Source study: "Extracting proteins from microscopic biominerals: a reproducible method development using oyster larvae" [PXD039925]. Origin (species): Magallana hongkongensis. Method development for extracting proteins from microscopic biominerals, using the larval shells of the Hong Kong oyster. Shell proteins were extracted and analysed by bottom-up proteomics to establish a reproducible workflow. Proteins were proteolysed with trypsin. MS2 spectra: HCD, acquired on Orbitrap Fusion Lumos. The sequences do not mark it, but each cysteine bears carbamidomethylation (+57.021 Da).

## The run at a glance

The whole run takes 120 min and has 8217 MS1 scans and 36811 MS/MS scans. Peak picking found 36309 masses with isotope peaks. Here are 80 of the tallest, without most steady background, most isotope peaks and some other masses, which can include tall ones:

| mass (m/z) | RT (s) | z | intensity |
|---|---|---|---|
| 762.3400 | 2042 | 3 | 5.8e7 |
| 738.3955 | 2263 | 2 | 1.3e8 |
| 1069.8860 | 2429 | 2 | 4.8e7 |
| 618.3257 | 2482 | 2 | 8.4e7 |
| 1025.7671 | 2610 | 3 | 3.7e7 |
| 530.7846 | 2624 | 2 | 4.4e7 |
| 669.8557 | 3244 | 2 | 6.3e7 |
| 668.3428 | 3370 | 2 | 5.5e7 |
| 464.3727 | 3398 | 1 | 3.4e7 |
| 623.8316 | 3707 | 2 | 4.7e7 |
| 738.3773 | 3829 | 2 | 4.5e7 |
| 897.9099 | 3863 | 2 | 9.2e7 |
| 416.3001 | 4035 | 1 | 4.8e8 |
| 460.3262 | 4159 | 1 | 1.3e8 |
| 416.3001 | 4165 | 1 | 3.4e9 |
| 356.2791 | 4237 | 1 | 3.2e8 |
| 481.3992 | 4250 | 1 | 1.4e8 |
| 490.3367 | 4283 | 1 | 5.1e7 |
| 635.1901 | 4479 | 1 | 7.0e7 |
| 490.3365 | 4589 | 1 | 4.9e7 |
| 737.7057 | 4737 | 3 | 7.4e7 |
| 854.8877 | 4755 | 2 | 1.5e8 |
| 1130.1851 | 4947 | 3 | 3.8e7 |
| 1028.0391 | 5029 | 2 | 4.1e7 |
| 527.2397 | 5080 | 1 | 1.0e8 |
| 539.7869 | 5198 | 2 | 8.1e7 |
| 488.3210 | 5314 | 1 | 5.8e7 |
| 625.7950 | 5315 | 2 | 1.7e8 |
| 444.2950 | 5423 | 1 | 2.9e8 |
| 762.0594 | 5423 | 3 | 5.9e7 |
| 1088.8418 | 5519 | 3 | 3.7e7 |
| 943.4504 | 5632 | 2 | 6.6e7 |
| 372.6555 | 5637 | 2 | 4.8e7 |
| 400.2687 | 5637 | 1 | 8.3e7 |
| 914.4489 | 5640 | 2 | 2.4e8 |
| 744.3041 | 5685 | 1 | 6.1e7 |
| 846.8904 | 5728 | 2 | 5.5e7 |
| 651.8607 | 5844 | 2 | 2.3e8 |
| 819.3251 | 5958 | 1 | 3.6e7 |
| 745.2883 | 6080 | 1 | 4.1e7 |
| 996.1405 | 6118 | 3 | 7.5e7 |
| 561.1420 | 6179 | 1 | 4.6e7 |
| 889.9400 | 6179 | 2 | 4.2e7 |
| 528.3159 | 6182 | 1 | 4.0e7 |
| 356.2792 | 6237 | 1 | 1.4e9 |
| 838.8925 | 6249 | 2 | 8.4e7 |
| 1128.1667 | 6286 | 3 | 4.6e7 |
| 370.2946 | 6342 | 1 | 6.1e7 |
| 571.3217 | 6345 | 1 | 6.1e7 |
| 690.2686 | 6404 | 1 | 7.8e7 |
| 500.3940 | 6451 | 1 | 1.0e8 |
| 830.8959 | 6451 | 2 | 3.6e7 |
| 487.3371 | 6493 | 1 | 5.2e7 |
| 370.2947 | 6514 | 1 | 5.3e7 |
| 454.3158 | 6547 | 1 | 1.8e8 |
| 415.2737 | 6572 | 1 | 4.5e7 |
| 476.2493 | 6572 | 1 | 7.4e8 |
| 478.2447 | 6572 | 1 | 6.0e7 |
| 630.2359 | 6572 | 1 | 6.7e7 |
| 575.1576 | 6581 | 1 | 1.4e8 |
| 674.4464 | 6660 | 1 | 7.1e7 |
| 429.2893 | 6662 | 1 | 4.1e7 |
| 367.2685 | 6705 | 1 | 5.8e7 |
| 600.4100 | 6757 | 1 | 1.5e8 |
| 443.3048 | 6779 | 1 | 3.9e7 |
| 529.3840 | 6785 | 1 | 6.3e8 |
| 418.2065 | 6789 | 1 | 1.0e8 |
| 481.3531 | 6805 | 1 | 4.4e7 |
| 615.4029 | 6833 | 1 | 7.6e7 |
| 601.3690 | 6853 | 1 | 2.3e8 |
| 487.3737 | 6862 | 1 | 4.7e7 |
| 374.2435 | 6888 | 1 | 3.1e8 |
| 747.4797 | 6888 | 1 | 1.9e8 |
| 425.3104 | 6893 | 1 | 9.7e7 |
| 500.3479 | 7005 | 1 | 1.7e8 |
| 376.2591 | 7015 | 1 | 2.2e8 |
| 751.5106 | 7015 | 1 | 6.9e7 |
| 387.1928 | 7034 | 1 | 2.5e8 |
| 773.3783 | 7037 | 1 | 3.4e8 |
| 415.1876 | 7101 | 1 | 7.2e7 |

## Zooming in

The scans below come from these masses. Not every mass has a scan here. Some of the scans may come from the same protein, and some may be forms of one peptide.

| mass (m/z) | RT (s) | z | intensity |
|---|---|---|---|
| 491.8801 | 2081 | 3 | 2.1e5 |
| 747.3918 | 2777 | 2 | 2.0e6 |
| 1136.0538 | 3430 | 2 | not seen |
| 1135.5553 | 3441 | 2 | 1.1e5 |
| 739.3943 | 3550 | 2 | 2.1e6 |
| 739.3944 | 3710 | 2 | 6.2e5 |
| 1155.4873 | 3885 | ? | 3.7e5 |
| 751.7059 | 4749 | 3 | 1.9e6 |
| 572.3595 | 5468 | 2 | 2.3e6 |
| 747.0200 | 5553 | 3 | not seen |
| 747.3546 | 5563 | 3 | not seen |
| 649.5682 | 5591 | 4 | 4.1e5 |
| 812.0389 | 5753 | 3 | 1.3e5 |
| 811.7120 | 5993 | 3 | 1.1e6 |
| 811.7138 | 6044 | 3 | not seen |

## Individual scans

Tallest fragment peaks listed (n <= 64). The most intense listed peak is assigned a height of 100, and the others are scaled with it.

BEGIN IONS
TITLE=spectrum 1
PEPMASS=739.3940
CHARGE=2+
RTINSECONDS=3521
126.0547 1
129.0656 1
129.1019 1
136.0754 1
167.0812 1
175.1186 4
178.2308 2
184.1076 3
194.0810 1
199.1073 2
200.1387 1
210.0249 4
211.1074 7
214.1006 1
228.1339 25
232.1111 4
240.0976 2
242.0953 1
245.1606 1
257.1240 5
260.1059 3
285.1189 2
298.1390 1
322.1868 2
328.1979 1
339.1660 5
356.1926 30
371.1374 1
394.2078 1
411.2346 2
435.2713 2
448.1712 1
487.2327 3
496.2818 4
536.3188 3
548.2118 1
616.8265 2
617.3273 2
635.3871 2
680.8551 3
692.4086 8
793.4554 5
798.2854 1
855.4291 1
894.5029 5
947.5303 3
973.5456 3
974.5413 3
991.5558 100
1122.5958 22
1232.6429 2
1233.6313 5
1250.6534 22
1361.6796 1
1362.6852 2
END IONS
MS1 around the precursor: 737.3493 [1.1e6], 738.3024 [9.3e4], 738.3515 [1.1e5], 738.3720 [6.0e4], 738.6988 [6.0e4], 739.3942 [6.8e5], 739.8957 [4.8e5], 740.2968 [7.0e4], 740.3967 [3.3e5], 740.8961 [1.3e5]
Explained peaks: 175.1186 y1; 322.1868 y2; 435.2713 y3; 536.3188 y4; 635.3871 y5; 692.4086 y6; 793.4554 y7; 894.5029 y8; 991.5558 y9; 496.2818 y9++; 1122.5958 y10; 1250.6534 y11; 228.1339 b2; 356.1926 b3; 487.2327 b4; 973.5456 y9-H2O; 1232.6429 y11-H2O; 1233.6313 y11-NH3; 616.8265 y11-H2O++; 1361.6796 y12-NH3; 680.8551 y12-H2O++; 211.1074 b2-NH3; 339.1660 b3-NH3; 200.1387 a2; 328.1979 a3; 199.1073 int. PT; 232.1111 int. QM-CO; 257.1240 int. QQ; 260.1059 int. QM; 617.3273 y11-H2O++ 13C; 974.5413 y9-H2O 13C; 1362.6852 y12-NH3 13C
Putative IDs:
- VQQMPTTGVTLFR (very strong, 99%)

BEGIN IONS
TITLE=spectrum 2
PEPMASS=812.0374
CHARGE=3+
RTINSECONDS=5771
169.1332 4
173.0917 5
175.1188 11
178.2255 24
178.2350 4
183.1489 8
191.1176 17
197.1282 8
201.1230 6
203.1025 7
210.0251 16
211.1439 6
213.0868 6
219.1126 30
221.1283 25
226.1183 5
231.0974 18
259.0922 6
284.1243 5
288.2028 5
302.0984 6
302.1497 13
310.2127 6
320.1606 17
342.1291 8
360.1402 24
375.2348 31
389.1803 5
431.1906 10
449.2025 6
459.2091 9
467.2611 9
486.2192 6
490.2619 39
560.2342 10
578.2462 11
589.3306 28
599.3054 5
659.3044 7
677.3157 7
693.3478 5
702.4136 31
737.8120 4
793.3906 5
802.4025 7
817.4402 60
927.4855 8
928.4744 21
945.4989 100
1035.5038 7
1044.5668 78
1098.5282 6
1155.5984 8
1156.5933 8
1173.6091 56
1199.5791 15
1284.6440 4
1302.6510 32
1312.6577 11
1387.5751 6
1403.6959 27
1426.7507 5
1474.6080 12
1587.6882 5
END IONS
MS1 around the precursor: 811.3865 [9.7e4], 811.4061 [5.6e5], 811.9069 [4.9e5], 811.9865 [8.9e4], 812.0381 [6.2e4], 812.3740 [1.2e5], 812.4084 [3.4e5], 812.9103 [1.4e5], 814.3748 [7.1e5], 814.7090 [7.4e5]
Explained peaks: 1387.5751 y11; 1474.6080 y12; 737.8120 y12++; 1587.6882 y13; 221.1283 a2
Putative IDs:
- TFN[+0.9840]GEIALLSN[+0.9840]DFEDAHFTYK (very weak, 30%)
- none of these (moderate, 70%)

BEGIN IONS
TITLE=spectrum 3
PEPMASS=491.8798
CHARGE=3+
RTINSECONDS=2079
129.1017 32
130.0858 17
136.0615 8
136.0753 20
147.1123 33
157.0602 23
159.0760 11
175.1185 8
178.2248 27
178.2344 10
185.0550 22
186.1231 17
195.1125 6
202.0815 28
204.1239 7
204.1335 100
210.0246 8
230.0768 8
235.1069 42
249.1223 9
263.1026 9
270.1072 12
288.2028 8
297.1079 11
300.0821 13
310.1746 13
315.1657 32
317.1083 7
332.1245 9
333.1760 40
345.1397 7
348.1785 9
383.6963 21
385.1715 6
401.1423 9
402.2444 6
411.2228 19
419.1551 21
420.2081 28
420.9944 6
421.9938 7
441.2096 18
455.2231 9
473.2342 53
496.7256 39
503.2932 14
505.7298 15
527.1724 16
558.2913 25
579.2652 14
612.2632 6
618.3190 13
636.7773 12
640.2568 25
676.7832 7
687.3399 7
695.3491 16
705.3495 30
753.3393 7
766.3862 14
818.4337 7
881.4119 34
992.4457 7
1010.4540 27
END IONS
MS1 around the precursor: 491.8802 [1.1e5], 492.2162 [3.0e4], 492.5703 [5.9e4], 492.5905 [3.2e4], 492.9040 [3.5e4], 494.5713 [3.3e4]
Explained peaks: 147.1123 y1; 310.1746 y2; 411.2228 y3; 558.2913 y4; 695.3491 y5; 348.1785 y5++; 766.3862 y6; 383.6963 y6++; 881.4119 y7; 441.2096 y7++; 1010.4540 y8; 505.7298 y8++; 579.2652 y9++; 636.7773 y10++; 202.0815 b2; 317.1083 b3; 129.1017 y1-H2O; 130.0858 y1-NH3; 992.4457 y8-H2O; 496.7256 y8-H2O++; 185.0550 b2-NH3; 300.0821 b3-NH3; 136.0753 immonium Y
Putative IDs:
- SNDFEDAHFTYK (very strong, 99%)

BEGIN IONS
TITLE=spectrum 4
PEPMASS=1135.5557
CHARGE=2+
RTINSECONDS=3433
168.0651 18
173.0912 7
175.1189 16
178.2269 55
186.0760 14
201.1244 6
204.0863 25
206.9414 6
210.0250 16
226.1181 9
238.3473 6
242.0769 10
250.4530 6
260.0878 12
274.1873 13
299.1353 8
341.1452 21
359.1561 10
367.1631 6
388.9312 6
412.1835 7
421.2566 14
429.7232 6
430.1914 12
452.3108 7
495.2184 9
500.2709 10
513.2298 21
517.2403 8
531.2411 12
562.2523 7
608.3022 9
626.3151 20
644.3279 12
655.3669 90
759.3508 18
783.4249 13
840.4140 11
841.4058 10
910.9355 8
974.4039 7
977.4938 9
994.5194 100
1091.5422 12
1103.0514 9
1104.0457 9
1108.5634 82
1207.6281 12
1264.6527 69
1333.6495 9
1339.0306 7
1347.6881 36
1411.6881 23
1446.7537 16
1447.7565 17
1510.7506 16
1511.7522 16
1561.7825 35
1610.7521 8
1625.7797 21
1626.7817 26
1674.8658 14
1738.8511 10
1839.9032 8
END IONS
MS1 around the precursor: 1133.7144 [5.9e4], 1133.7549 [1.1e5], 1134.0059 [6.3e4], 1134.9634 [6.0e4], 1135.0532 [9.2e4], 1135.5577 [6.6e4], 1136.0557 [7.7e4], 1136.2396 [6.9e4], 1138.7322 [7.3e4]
Explained peaks: 175.1189 y1; 274.1873 y2; 421.2566 y3; 655.3669 y5; 783.4249 y6; 994.5194 y8; 1108.5634 y9; 1207.6281 y10; 1264.6527 y11; 1411.6881 y12; 1510.7506 y13; 1625.7797 y14; 1738.8511 y15; 1839.9032 y16; 260.0878 b3; 359.1561 b4; 430.1914 b5; 531.2411 b6; 644.3279 b7; 759.3508 b8; 977.4938 y8-NH3; 1091.5422 y9-NH3; 1347.6881 y12-CH4SO; 1446.7537 y13-CH4SO; 1561.7825 y14-CH4SO; 1674.8658 y15-CH4SO; 242.0769 b3-H2O; 341.1452 b4-H2O; 412.1835 b5-H2O; 513.2298 b6-H2O; 626.3151 b7-H2O; 840.4140 b9-H2O; 1103.0514 precursor-CH4SO++; 173.0912 int. AT; 226.1181 int. QP; 1447.7565 y13-CH4SO 13C; 1511.7522 y13 13C; 1626.7817 y14 13C
Putative IDs:
- DGSVATLDVM[+15.9949]GVNPNQPHFVR as its M+1 isotope (very strong, 99%)

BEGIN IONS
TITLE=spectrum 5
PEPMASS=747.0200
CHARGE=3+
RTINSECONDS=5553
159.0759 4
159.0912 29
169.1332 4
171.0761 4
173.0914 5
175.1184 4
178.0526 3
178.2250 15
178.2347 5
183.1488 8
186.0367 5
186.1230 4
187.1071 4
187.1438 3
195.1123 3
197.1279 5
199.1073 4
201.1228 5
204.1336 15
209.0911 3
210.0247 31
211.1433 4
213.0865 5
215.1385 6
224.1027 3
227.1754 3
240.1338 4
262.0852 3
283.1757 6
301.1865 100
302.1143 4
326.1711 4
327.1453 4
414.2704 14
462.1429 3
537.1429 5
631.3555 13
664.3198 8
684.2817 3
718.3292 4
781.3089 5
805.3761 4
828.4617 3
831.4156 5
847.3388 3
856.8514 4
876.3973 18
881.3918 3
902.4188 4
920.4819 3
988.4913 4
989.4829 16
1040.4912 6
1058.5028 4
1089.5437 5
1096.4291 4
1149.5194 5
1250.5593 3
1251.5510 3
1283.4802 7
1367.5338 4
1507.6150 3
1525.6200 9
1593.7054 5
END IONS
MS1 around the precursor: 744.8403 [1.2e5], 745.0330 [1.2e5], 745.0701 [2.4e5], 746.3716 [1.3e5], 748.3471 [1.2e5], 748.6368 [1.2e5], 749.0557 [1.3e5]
Explained peaks: 204.1336 y2; 301.1865 y3; 414.2704 y4; 828.4617 y7; 988.4913 y8; 1089.5437 y9; 1040.4912 y16++; 159.0759 b2; 664.3198 b5; 876.3973 b7; 989.4829 b8; 1149.5194 b9; 1250.5593 b10; 1525.6200 b12; 186.1230 y2-H2O; 187.1071 y2-NH3; 283.1757 y3-H2O; 327.1453 b3-H2O; 1507.6150 b12-H2O; 847.3388 b13-H2O++; 183.1488 int. IP-CO; 211.1433 int. IP; 213.0865 int. PD; 227.1754 int. II; 262.0852 int. CT; 302.1143 int. DW; 326.1711 int. PDI; 462.1429 int. CDW; 537.1429 int. CTCD; 159.0912 immonium W
Putative IDs:
- GTWYRPDICTCDWIIPGK as its M+1 isotope (very strong, 99%)

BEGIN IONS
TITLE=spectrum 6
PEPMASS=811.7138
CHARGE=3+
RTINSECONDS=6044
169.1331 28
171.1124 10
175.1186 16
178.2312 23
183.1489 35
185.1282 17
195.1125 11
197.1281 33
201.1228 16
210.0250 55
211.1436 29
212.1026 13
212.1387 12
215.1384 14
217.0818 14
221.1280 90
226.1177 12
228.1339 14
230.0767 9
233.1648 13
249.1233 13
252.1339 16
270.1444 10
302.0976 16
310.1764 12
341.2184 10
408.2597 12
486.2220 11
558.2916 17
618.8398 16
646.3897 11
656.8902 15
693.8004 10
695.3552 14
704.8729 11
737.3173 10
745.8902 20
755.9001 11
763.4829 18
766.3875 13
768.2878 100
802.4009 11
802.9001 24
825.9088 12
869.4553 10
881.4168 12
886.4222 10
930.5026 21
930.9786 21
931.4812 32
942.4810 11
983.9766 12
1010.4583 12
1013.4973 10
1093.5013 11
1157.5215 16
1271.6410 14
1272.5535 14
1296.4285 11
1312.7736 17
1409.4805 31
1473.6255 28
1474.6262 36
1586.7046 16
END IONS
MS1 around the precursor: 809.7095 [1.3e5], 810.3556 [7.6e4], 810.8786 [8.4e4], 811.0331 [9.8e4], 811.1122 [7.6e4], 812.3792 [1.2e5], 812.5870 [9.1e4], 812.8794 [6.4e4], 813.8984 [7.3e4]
Relative to scan 3, this peptide measures about 959.50 Da heavier. The peaks in common include scan 3's y2, y4, y5, y6, y7 and y8.
Explained peaks: 310.1764 y2; 558.2916 y4; 695.3552 y5; 766.3875 y6; 881.4168 y7; 1010.4583 y8; 1157.5215 y9; 1272.5535 y10; 693.8004 y11++; 1473.6255 y12; 737.3173 y12++; 1586.7046 y13; 249.1233 b2; 221.1280 a2; 302.0976 int. N[+0.9840]GE; 1474.6262 y12 13C
Putative IDs:
- TFN[+0.9840]GEIALLSNDFEDAHFTYK (strong, 85%)
- none of these (very weak, 15%)

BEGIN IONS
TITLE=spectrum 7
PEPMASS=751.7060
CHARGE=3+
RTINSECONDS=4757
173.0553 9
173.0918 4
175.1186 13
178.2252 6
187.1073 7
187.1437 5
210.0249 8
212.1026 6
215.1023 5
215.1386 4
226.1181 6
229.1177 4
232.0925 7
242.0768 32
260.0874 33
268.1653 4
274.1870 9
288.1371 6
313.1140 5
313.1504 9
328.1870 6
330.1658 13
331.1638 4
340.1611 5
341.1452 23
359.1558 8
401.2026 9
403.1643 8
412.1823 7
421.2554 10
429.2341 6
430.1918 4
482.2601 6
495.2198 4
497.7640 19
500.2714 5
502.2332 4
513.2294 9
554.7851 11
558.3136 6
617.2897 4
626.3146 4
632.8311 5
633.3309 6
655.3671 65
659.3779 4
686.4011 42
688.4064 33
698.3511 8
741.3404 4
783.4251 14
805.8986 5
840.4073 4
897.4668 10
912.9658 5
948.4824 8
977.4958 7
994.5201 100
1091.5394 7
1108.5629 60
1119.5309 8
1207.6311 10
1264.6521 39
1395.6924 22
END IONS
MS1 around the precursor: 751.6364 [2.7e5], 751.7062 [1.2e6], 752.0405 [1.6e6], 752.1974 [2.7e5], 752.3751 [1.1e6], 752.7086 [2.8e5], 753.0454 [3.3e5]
Explained peaks: 175.1186 y1; 274.1870 y2; 421.2554 y3; 558.3136 y4; 655.3671 y5; 328.1870 y5++; 783.4251 y6; 897.4668 y7; 994.5201 y8; 497.7640 y8++; 1108.5629 y9; 554.7851 y9++; 1207.6311 y10; 1264.6521 y11; 632.8311 y11++; 1395.6924 y12; 698.3511 y12++; 173.0553 b2; 260.0874 b3; 359.1558 b4; 430.1918 b5; 977.4958 y8-NH3; 1091.5394 y9-NH3; 242.0768 b3-H2O; 341.1452 b4-H2O; 412.1823 b5-H2O; 513.2294 b6-H2O; 626.3146 b7-H2O; 741.3404 b8-H2O; 840.4073 b9-H2O; 232.0925 a3; 173.0918 int. AT; 187.1073 int. SV; 187.1437 int. TL-CO; 212.1026 int. NP; 215.1023 int. DV; 215.1386 int. TL; 226.1181 int. QP; 229.1177 int. LD; 288.1371 int. VMG; 330.1658 int. TLD; 340.1611 int. PNQ; 401.2026 int. ATLD; 403.1643 int. DVMG; 429.2341 int. TLDV; 633.3309 y11++ 13C
Putative IDs:
- DGSVATLDVMGVNPNQPHFVR (very strong, 99%)

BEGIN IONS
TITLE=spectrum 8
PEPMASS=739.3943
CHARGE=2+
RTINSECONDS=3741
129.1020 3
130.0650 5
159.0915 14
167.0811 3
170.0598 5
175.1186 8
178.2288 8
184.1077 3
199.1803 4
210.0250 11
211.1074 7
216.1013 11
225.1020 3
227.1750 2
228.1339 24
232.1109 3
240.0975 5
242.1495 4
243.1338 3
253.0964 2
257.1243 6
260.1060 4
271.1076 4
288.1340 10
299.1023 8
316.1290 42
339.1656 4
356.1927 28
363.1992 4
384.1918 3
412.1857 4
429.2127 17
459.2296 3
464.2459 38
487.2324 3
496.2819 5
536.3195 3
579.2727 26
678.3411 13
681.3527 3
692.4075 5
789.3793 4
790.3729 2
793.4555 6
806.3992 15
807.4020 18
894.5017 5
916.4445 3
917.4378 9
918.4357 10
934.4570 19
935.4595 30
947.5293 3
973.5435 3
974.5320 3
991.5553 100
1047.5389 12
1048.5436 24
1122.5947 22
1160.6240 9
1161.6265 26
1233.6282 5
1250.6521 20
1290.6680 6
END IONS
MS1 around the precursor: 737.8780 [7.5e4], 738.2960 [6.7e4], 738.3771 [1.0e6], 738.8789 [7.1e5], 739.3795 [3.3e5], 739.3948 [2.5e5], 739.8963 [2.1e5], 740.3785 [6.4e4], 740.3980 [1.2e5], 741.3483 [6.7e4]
Same precursor as scan 1, but 4 min later. Shared peaks include that scan's y4, y6, y7, y8, y9, y9++, y10 and y11.
Explained peaks: 175.1186 y1; 536.3195 y4; 692.4075 y6; 793.4555 y7; 894.5017 y8; 991.5553 y9; 496.2819 y9++; 1122.5947 y10; 1250.6521 y11; 228.1339 b2; 356.1927 b3; 487.2324 b4; 973.5435 y9-H2O; 974.5320 y9-NH3; 1233.6282 y11-NH3; 681.3527 y12-NH3++; 211.1074 b2-NH3; 339.1656 b3-NH3
Putative IDs:
- VQQMPTTGVTLFR (very strong, 99%)
Likely co-fragmented peptide: WELLQQVDTSTR [z=2] - 316.1290 b2; 363.1992 y3; 429.2127 b3; 464.2459 y4; 579.2727 y5; 678.3411 y6; 806.3992 y7; 934.4570 y8; 1047.5389 y9; 1160.6240 y10

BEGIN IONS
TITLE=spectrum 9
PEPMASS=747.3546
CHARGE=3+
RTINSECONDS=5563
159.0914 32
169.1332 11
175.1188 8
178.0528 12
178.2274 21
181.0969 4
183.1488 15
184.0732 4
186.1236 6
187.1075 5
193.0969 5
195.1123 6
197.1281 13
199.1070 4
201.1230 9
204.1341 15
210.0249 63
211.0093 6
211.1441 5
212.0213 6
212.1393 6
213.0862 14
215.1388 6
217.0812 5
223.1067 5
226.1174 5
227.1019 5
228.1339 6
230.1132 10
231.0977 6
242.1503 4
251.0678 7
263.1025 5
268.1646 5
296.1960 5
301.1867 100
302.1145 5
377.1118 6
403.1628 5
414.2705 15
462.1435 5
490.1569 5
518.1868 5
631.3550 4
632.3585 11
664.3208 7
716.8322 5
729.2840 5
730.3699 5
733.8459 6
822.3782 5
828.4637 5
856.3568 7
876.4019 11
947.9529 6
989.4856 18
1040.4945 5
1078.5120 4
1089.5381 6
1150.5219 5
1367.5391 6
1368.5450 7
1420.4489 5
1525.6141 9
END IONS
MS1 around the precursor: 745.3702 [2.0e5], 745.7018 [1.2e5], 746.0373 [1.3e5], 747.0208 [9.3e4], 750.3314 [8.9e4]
Explained peaks: 204.1341 y2; 301.1867 y3; 414.2705 y4; 828.4637 y7; 1089.5381 y9; 1040.4945 y16++; 664.3208 b5; 876.4019 b7; 989.4856 b8; 1525.6141 b12; 856.3568 b13++; 186.1236 y2-H2O; 187.1075 y2-NH3; 268.1646 int. IPG; 377.1118 int. TCD; 462.1435 int. CDW; 159.0914 immonium W
Putative IDs:
- GTWYRPDICTCDWIIPGK as its M+2 isotope (very strong, 99%)

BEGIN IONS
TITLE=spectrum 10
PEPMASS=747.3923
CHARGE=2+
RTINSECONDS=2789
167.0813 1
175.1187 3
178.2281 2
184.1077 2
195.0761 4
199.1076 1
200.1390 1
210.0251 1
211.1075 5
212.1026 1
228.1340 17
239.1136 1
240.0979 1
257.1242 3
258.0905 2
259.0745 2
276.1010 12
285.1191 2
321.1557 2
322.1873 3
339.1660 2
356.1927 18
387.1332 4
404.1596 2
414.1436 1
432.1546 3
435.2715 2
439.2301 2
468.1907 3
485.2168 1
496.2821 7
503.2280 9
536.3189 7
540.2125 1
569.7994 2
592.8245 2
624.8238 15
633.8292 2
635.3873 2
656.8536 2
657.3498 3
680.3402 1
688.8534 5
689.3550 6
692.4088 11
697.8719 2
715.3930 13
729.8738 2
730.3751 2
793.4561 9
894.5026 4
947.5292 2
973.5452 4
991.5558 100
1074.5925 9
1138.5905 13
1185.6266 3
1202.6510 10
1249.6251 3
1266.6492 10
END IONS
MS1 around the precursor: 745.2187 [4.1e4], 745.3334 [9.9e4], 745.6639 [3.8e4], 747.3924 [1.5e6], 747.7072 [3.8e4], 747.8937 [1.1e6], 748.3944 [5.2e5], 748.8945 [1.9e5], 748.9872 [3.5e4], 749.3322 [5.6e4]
Against scan 8, the neutral mass is about 16.00 Da heavier. The peaks in common include scan 8's b3, y1, y4, y6, y7, y8, y9 and y9++. Shifted by that mass: scan 8's b4 to 503.2280, y10 to 1138.5905, y11 to 1266.6492.
Explained peaks: 175.1187 y1; 322.1873 y2; 435.2715 y3; 536.3189 y4; 635.3873 y5; 692.4088 y6; 793.4561 y7; 894.5026 y8; 991.5558 y9; 496.2821 y9++; 1138.5905 y10; 569.7994 y10++; 1266.6492 y11; 633.8292 y11++; 228.1340 b2; 356.1927 b3; 503.2280 b4; 973.5452 y9-H2O; 1074.5925 y10-CH4SO; 1202.6510 y11-CH4SO; 1249.6251 y11-NH3; 624.8238 y11-H2O++; 688.8534 y12-H2O++; 211.1075 b2-NH3; 339.1660 b3-NH3; 439.2301 b4-CH4SO; 485.2168 b4-H2O; 200.1390 a2; 715.3930 precursor-CH4SO++; 199.1076 int. PT; 257.1242 int. QQ; 276.1010 int. QM[+15.9949]; 404.1596 int. QQM[+15.9949]; 689.3550 y12-H2O++ 13C
Putative IDs:
- VQQM[+15.9949]PTTGVTLFR (very strong, 99%)

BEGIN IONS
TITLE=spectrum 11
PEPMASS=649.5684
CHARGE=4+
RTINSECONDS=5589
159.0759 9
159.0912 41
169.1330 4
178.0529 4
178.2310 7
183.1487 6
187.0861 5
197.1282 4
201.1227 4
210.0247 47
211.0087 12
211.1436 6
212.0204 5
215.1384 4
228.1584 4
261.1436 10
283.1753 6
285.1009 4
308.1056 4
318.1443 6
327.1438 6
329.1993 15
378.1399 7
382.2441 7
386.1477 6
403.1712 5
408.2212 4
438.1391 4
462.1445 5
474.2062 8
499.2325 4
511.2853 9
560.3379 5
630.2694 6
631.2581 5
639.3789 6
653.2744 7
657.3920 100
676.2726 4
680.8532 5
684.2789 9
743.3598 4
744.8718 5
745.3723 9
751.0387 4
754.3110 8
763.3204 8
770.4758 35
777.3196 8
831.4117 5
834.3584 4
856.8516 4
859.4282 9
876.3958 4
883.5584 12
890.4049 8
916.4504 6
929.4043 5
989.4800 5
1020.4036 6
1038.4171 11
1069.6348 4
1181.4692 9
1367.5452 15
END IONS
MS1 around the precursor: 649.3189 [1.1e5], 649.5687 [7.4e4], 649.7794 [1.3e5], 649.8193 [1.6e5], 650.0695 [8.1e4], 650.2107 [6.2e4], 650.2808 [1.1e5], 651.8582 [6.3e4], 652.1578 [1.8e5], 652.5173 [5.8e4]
Explained peaks: 560.3379 y5; 657.3920 y6; 329.1993 y6++; 770.4758 y7; 883.5584 y8; 1069.6348 y9; 159.0759 b2; 876.3958 b7; 989.4800 b8; 639.3789 y6-H2O; 327.1438 b3-H2O; 743.3598 b6-H2O; 754.3110 b12-H2O++; 183.1487 int. IP-CO; 211.1436 int. IP; 283.1753 int. PGK; 382.2441 int. PGKV; 462.1445 int. CDW; 511.2853 int. PGKVE; 159.0912 immonium W
Putative IDs:
- GTWYRPDICTCDWIIPGKVEK as its M+1 isotope (strong, 90%)

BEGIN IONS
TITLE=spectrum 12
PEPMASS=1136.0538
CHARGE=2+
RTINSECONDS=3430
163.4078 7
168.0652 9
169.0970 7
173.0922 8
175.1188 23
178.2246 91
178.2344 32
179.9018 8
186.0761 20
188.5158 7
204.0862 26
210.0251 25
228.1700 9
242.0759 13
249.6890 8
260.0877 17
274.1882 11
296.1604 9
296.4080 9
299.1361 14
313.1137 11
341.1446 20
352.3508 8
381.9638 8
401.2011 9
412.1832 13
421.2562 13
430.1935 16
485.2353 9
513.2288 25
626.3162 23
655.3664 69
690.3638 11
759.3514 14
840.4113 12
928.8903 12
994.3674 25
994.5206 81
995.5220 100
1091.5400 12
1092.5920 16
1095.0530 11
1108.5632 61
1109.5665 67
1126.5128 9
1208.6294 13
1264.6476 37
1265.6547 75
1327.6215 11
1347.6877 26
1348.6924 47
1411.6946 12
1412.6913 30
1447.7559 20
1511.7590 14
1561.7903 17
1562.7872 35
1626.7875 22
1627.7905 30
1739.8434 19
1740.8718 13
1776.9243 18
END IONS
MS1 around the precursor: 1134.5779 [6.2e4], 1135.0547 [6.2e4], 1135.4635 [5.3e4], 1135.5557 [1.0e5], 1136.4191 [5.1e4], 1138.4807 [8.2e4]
Explained peaks: 175.1188 y1; 274.1882 y2; 421.2562 y3; 655.3664 y5; 994.5206 y8; 1108.5632 y9; 1264.6476 y11; 1411.6946 y12; 260.0877 b3; 430.1935 b5; 759.3514 b8; 1091.5400 y9-NH3; 1347.6877 y12-CH4SO; 1561.7903 y14-CH4SO; 242.0759 b3-H2O; 341.1446 b4-H2O; 412.1832 b5-H2O; 513.2288 b6-H2O; 626.3162 b7-H2O; 840.4113 b9-H2O; 401.2011 int. ATLD; 995.5220 y8 13C; 1109.5665 y9 13C; 1265.6547 y11 13C; 1348.6924 y12-CH4SO 13C; 1412.6913 y12 13C; 1562.7872 y14-CH4SO 13C
Putative IDs:
- DGSVATLDVM[+15.9949]GVNPNQPHFVR as its M+2 isotope (moderate, 65%)
- DGSVATLDVM[+15.9949]GVN[+0.9840]PNQPHFVR as its M+1 isotope (very weak, 30%)
The 1 Da shift has two readings: isotope or deamidation.

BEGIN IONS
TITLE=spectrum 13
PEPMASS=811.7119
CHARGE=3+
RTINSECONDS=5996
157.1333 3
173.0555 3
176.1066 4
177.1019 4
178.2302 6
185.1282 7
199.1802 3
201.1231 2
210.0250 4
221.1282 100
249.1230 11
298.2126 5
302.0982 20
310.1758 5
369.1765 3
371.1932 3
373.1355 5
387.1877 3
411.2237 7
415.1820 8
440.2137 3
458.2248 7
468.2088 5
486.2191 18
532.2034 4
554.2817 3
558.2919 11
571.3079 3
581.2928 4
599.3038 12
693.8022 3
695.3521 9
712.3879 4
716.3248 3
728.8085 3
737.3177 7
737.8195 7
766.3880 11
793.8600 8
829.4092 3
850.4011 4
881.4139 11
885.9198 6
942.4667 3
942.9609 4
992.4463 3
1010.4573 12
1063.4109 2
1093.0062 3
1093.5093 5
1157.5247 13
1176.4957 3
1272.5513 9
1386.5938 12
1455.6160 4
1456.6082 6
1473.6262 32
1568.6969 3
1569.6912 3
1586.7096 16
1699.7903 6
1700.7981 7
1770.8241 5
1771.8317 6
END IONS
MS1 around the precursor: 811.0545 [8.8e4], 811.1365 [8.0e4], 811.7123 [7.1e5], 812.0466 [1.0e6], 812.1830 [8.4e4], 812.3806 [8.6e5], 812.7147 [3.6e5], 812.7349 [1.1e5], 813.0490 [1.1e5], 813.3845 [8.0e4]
The same precursor as scan 6. Recurring here: that scan's y7, y8, y9, y10, y11++, y12, y12++ and y13.
Explained peaks: 310.1758 y2; 411.2237 y3; 558.2919 y4; 695.3521 y5; 766.3880 y6; 881.4139 y7; 1010.4573 y8; 1157.5247 y9; 1272.5513 y10; 1386.5938 y11; 693.8022 y11++; 1473.6262 y12; 737.3177 y12++; 1586.7096 y13; 793.8600 y13++; 1699.7903 y14; 850.4011 y14++; 1770.8241 y15; 885.9198 y15++; 942.4667 y16++; 1093.0062 y19++; 249.1230 b2; 992.4463 y8-H2O; 1455.6160 y12-H2O; 1456.6082 y12-NH3; 728.8085 y12-NH3++; 1568.6969 y13-H2O; 1569.6912 y13-NH3; 532.2034 b5-H2O; 716.3248 b7-H2O; 829.4092 b8-H2O; 221.1282 a2; 157.1333 int. IA-CO; 173.0555 int. N[+0.9840]G; 185.1282 int. IA; 201.1231 int. LS; 298.2126 int. IAL; 302.0982 int. N[+0.9840]GE; 371.1932 int. GEIA; 415.1820 int. N[+0.9840]GEI; 737.8195 y12++ 13C; 942.9609 y16++ 13C; 1093.5093 y19++ 13C; 1700.7981 y14 13C; 1771.8317 y15 13C
Putative IDs:
- TFN[+0.9840]GEIALLSNDFEDAHFTYK (strong, 95%)

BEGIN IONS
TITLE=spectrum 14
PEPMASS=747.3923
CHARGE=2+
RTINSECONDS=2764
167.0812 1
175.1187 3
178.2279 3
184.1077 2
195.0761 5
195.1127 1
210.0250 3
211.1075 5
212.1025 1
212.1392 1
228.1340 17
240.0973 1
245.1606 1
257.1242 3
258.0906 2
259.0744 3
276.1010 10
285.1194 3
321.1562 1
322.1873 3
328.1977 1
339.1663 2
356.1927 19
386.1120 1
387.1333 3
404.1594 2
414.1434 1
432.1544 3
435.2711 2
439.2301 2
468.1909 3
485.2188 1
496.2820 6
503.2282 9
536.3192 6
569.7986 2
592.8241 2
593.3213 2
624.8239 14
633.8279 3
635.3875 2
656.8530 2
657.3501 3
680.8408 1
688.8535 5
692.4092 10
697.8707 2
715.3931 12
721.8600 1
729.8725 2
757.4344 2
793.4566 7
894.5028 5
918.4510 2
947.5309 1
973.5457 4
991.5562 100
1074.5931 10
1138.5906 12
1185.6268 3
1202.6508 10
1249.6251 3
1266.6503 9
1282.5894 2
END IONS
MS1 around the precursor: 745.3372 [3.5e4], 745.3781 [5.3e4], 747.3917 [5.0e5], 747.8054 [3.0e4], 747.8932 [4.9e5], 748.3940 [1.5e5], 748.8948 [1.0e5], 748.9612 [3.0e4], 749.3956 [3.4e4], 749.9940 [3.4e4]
Same precursor as scan 10 and at about the same time. Recurring here: scan 10's y7, y8, y9, y9++, y10, y10++, y11 and y11++.
Explained peaks: 175.1187 y1; 322.1873 y2; 435.2711 y3; 536.3192 y4; 635.3875 y5; 692.4092 y6; 793.4566 y7; 894.5028 y8; 991.5562 y9; 496.2820 y9++; 1138.5906 y10; 569.7986 y10++; 1266.6503 y11; 633.8279 y11++; 228.1340 b2; 356.1927 b3; 503.2282 b4; 973.5457 y9-H2O; 1074.5931 y10-CH4SO; 1202.6508 y11-CH4SO; 1249.6251 y11-NH3; 624.8239 y11-H2O++; 688.8535 y12-H2O++; 211.1075 b2-NH3; 339.1663 b3-NH3; 439.2301 b4-CH4SO; 485.2188 b4-H2O; 328.1977 a3; 715.3931 precursor-CH4SO++; 257.1242 int. QQ; 276.1010 int. QM[+15.9949]; 404.1594 int. QQM[+15.9949]
Putative IDs:
- VQQM[+15.9949]PTTGVTLFR (very strong, 99%)

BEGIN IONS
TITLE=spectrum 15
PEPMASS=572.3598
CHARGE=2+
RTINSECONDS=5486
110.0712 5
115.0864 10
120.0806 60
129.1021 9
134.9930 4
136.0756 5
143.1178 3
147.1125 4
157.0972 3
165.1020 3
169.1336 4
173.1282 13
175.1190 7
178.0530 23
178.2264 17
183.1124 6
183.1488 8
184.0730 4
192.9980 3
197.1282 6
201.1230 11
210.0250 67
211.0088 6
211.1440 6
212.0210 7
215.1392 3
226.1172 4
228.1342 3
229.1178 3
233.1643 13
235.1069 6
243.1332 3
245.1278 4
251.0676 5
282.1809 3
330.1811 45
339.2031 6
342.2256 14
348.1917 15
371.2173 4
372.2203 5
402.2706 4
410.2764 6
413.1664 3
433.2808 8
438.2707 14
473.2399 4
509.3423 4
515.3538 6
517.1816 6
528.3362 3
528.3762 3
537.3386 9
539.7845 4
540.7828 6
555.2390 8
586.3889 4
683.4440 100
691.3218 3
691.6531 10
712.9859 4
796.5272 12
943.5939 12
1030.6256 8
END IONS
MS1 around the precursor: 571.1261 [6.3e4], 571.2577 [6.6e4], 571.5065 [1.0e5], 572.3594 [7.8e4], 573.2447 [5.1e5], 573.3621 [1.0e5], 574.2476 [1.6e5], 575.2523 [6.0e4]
Explained peaks: 147.1125 y1; 402.2706 y4; 515.3538 y5; 586.3889 y6; 683.4440 y7; 342.2256 y7++; 796.5272 y8; 943.5939 y9; 1030.6256 y10; 201.1230 b2; 348.1917 b3; 129.1021 y1-H2O; 183.1124 b2-H2O; 330.1811 b3-H2O; 173.1282 a2; 157.0972 int. GV; 183.1488 int. IP-CO; 211.1440 int. IP; 235.1069 int. SF; 282.1809 int. IPA; 339.2031 int. PALG; 438.2707 int. PALGV; 537.3386 int. PALGVV; 120.0806 immonium F
Putative IDs:
- LSFIPALGVVK (very strong, 99%)

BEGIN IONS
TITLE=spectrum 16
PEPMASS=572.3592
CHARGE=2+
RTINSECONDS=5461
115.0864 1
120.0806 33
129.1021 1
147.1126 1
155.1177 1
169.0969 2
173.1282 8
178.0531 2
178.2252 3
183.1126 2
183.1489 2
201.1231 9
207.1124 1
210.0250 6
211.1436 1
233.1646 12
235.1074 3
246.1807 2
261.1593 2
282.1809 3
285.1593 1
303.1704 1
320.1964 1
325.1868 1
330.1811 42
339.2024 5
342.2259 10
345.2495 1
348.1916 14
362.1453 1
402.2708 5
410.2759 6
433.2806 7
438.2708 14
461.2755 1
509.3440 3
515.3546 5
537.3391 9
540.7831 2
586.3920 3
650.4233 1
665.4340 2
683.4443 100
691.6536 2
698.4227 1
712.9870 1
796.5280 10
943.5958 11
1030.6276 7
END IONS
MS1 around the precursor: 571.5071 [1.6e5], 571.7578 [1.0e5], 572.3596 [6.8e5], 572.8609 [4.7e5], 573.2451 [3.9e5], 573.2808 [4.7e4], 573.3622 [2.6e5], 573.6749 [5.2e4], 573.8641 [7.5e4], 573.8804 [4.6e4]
The same precursor as scan 15 and at about the same time. The peaks in common include that scan's y4, y5, y6, y7, y7++, y8, y9 and y10.
Explained peaks: 147.1126 y1; 246.1807 y2; 345.2495 y3; 402.2708 y4; 515.3546 y5; 586.3920 y6; 683.4443 y7; 342.2259 y7++; 796.5280 y8; 943.5958 y9; 1030.6276 y10; 201.1231 b2; 348.1916 b3; 461.2755 b4; 129.1021 y1-H2O; 183.1126 b2-H2O; 330.1811 b3-H2O; 173.1282 a2; 320.1964 a3; 433.2806 a4; 169.0969 int. PA; 183.1489 int. IP-CO; 207.1124 int. SF-CO; 211.1436 int. IP; 233.1646 int. FI-CO; 235.1074 int. SF; 261.1593 int. FI; 282.1809 int. IPA; 339.2024 int. PALG; 438.2708 int. PALGV; 537.3391 int. PALGVV; 120.0806 immonium F
Putative IDs:
- LSFIPALGVVK (very strong, 99%)

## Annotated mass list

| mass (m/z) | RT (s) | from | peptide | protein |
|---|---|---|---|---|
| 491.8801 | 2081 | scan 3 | SNDFEDAHFTYK | Chitin-binding type-2 domain-containing protein (A0A8W8J343) |
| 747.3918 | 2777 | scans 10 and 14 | VQQM[+15.9949]PTTGVTLFR | Chitin-binding type-2 domain-containing protein (A0A8W8J343) |
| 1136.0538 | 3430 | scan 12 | DGSVATLDVM[+15.9949]GVNPNQPHFVR as its M+2 isotope (uncertain) | Chitin-binding type-2 domain-containing protein (A0A8W8J343) |
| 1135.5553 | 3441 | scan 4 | DGSVATLDVM[+15.9949]GVNPNQPHFVR as its M+1 isotope | Chitin-binding type-2 domain-containing protein (A0A8W8J343) |
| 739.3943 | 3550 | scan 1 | VQQMPTTGVTLFR | Chitin-binding type-2 domain-containing protein (A0A8W8J343) |
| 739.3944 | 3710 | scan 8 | VQQMPTTGVTLFR | Chitin-binding type-2 domain-containing protein (A0A8W8J343) |
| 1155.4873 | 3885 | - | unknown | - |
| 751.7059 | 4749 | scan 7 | DGSVATLDVMGVNPNQPHFVR | Chitin-binding type-2 domain-containing protein (A0A8W8J343) |
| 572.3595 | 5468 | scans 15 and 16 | LSFIPALGVVK | Chitin-binding type-2 domain-containing protein (A0A8W8J343) |
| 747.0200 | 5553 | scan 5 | GTWYRPDICTCDWIIPGK as its M+1 isotope | Chitin-binding type-2 domain-containing protein (A0A8W8J343) |
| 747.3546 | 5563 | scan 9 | GTWYRPDICTCDWIIPGK as its M+2 isotope | Chitin-binding type-2 domain-containing protein (A0A8W8J343) |
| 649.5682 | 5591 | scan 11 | GTWYRPDICTCDWIIPGKVEK as its M+1 isotope | Chitin-binding type-2 domain-containing protein (A0A8W8J343) |
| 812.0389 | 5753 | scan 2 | TFN[+0.9840]GEIALLSN[+0.9840]DFEDAHFTYK (only a guess) | Chitin-binding type-2 domain-containing protein (A0A8W8J343), if the peptide is right |
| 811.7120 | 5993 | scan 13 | TFN[+0.9840]GEIALLSNDFEDAHFTYK | Chitin-binding type-2 domain-containing protein (A0A8W8J343) |
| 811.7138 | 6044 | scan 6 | TFN[+0.9840]GEIALLSNDFEDAHFTYK | Chitin-binding type-2 domain-containing protein (A0A8W8J343) |

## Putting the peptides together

- Scans 1, 3, 4, 5, 6, 7, 8, 9, 10, 11, 12, 13, 14, 15 and 16: 7 peptides of Chitin-binding type-2 domain-containing protein (A0A8W8J343, Magallana gigas). These scans cover residues 199-219, 241-253, 288-319 and 326-346 of its 439 residues. Scan 2 may belong here too.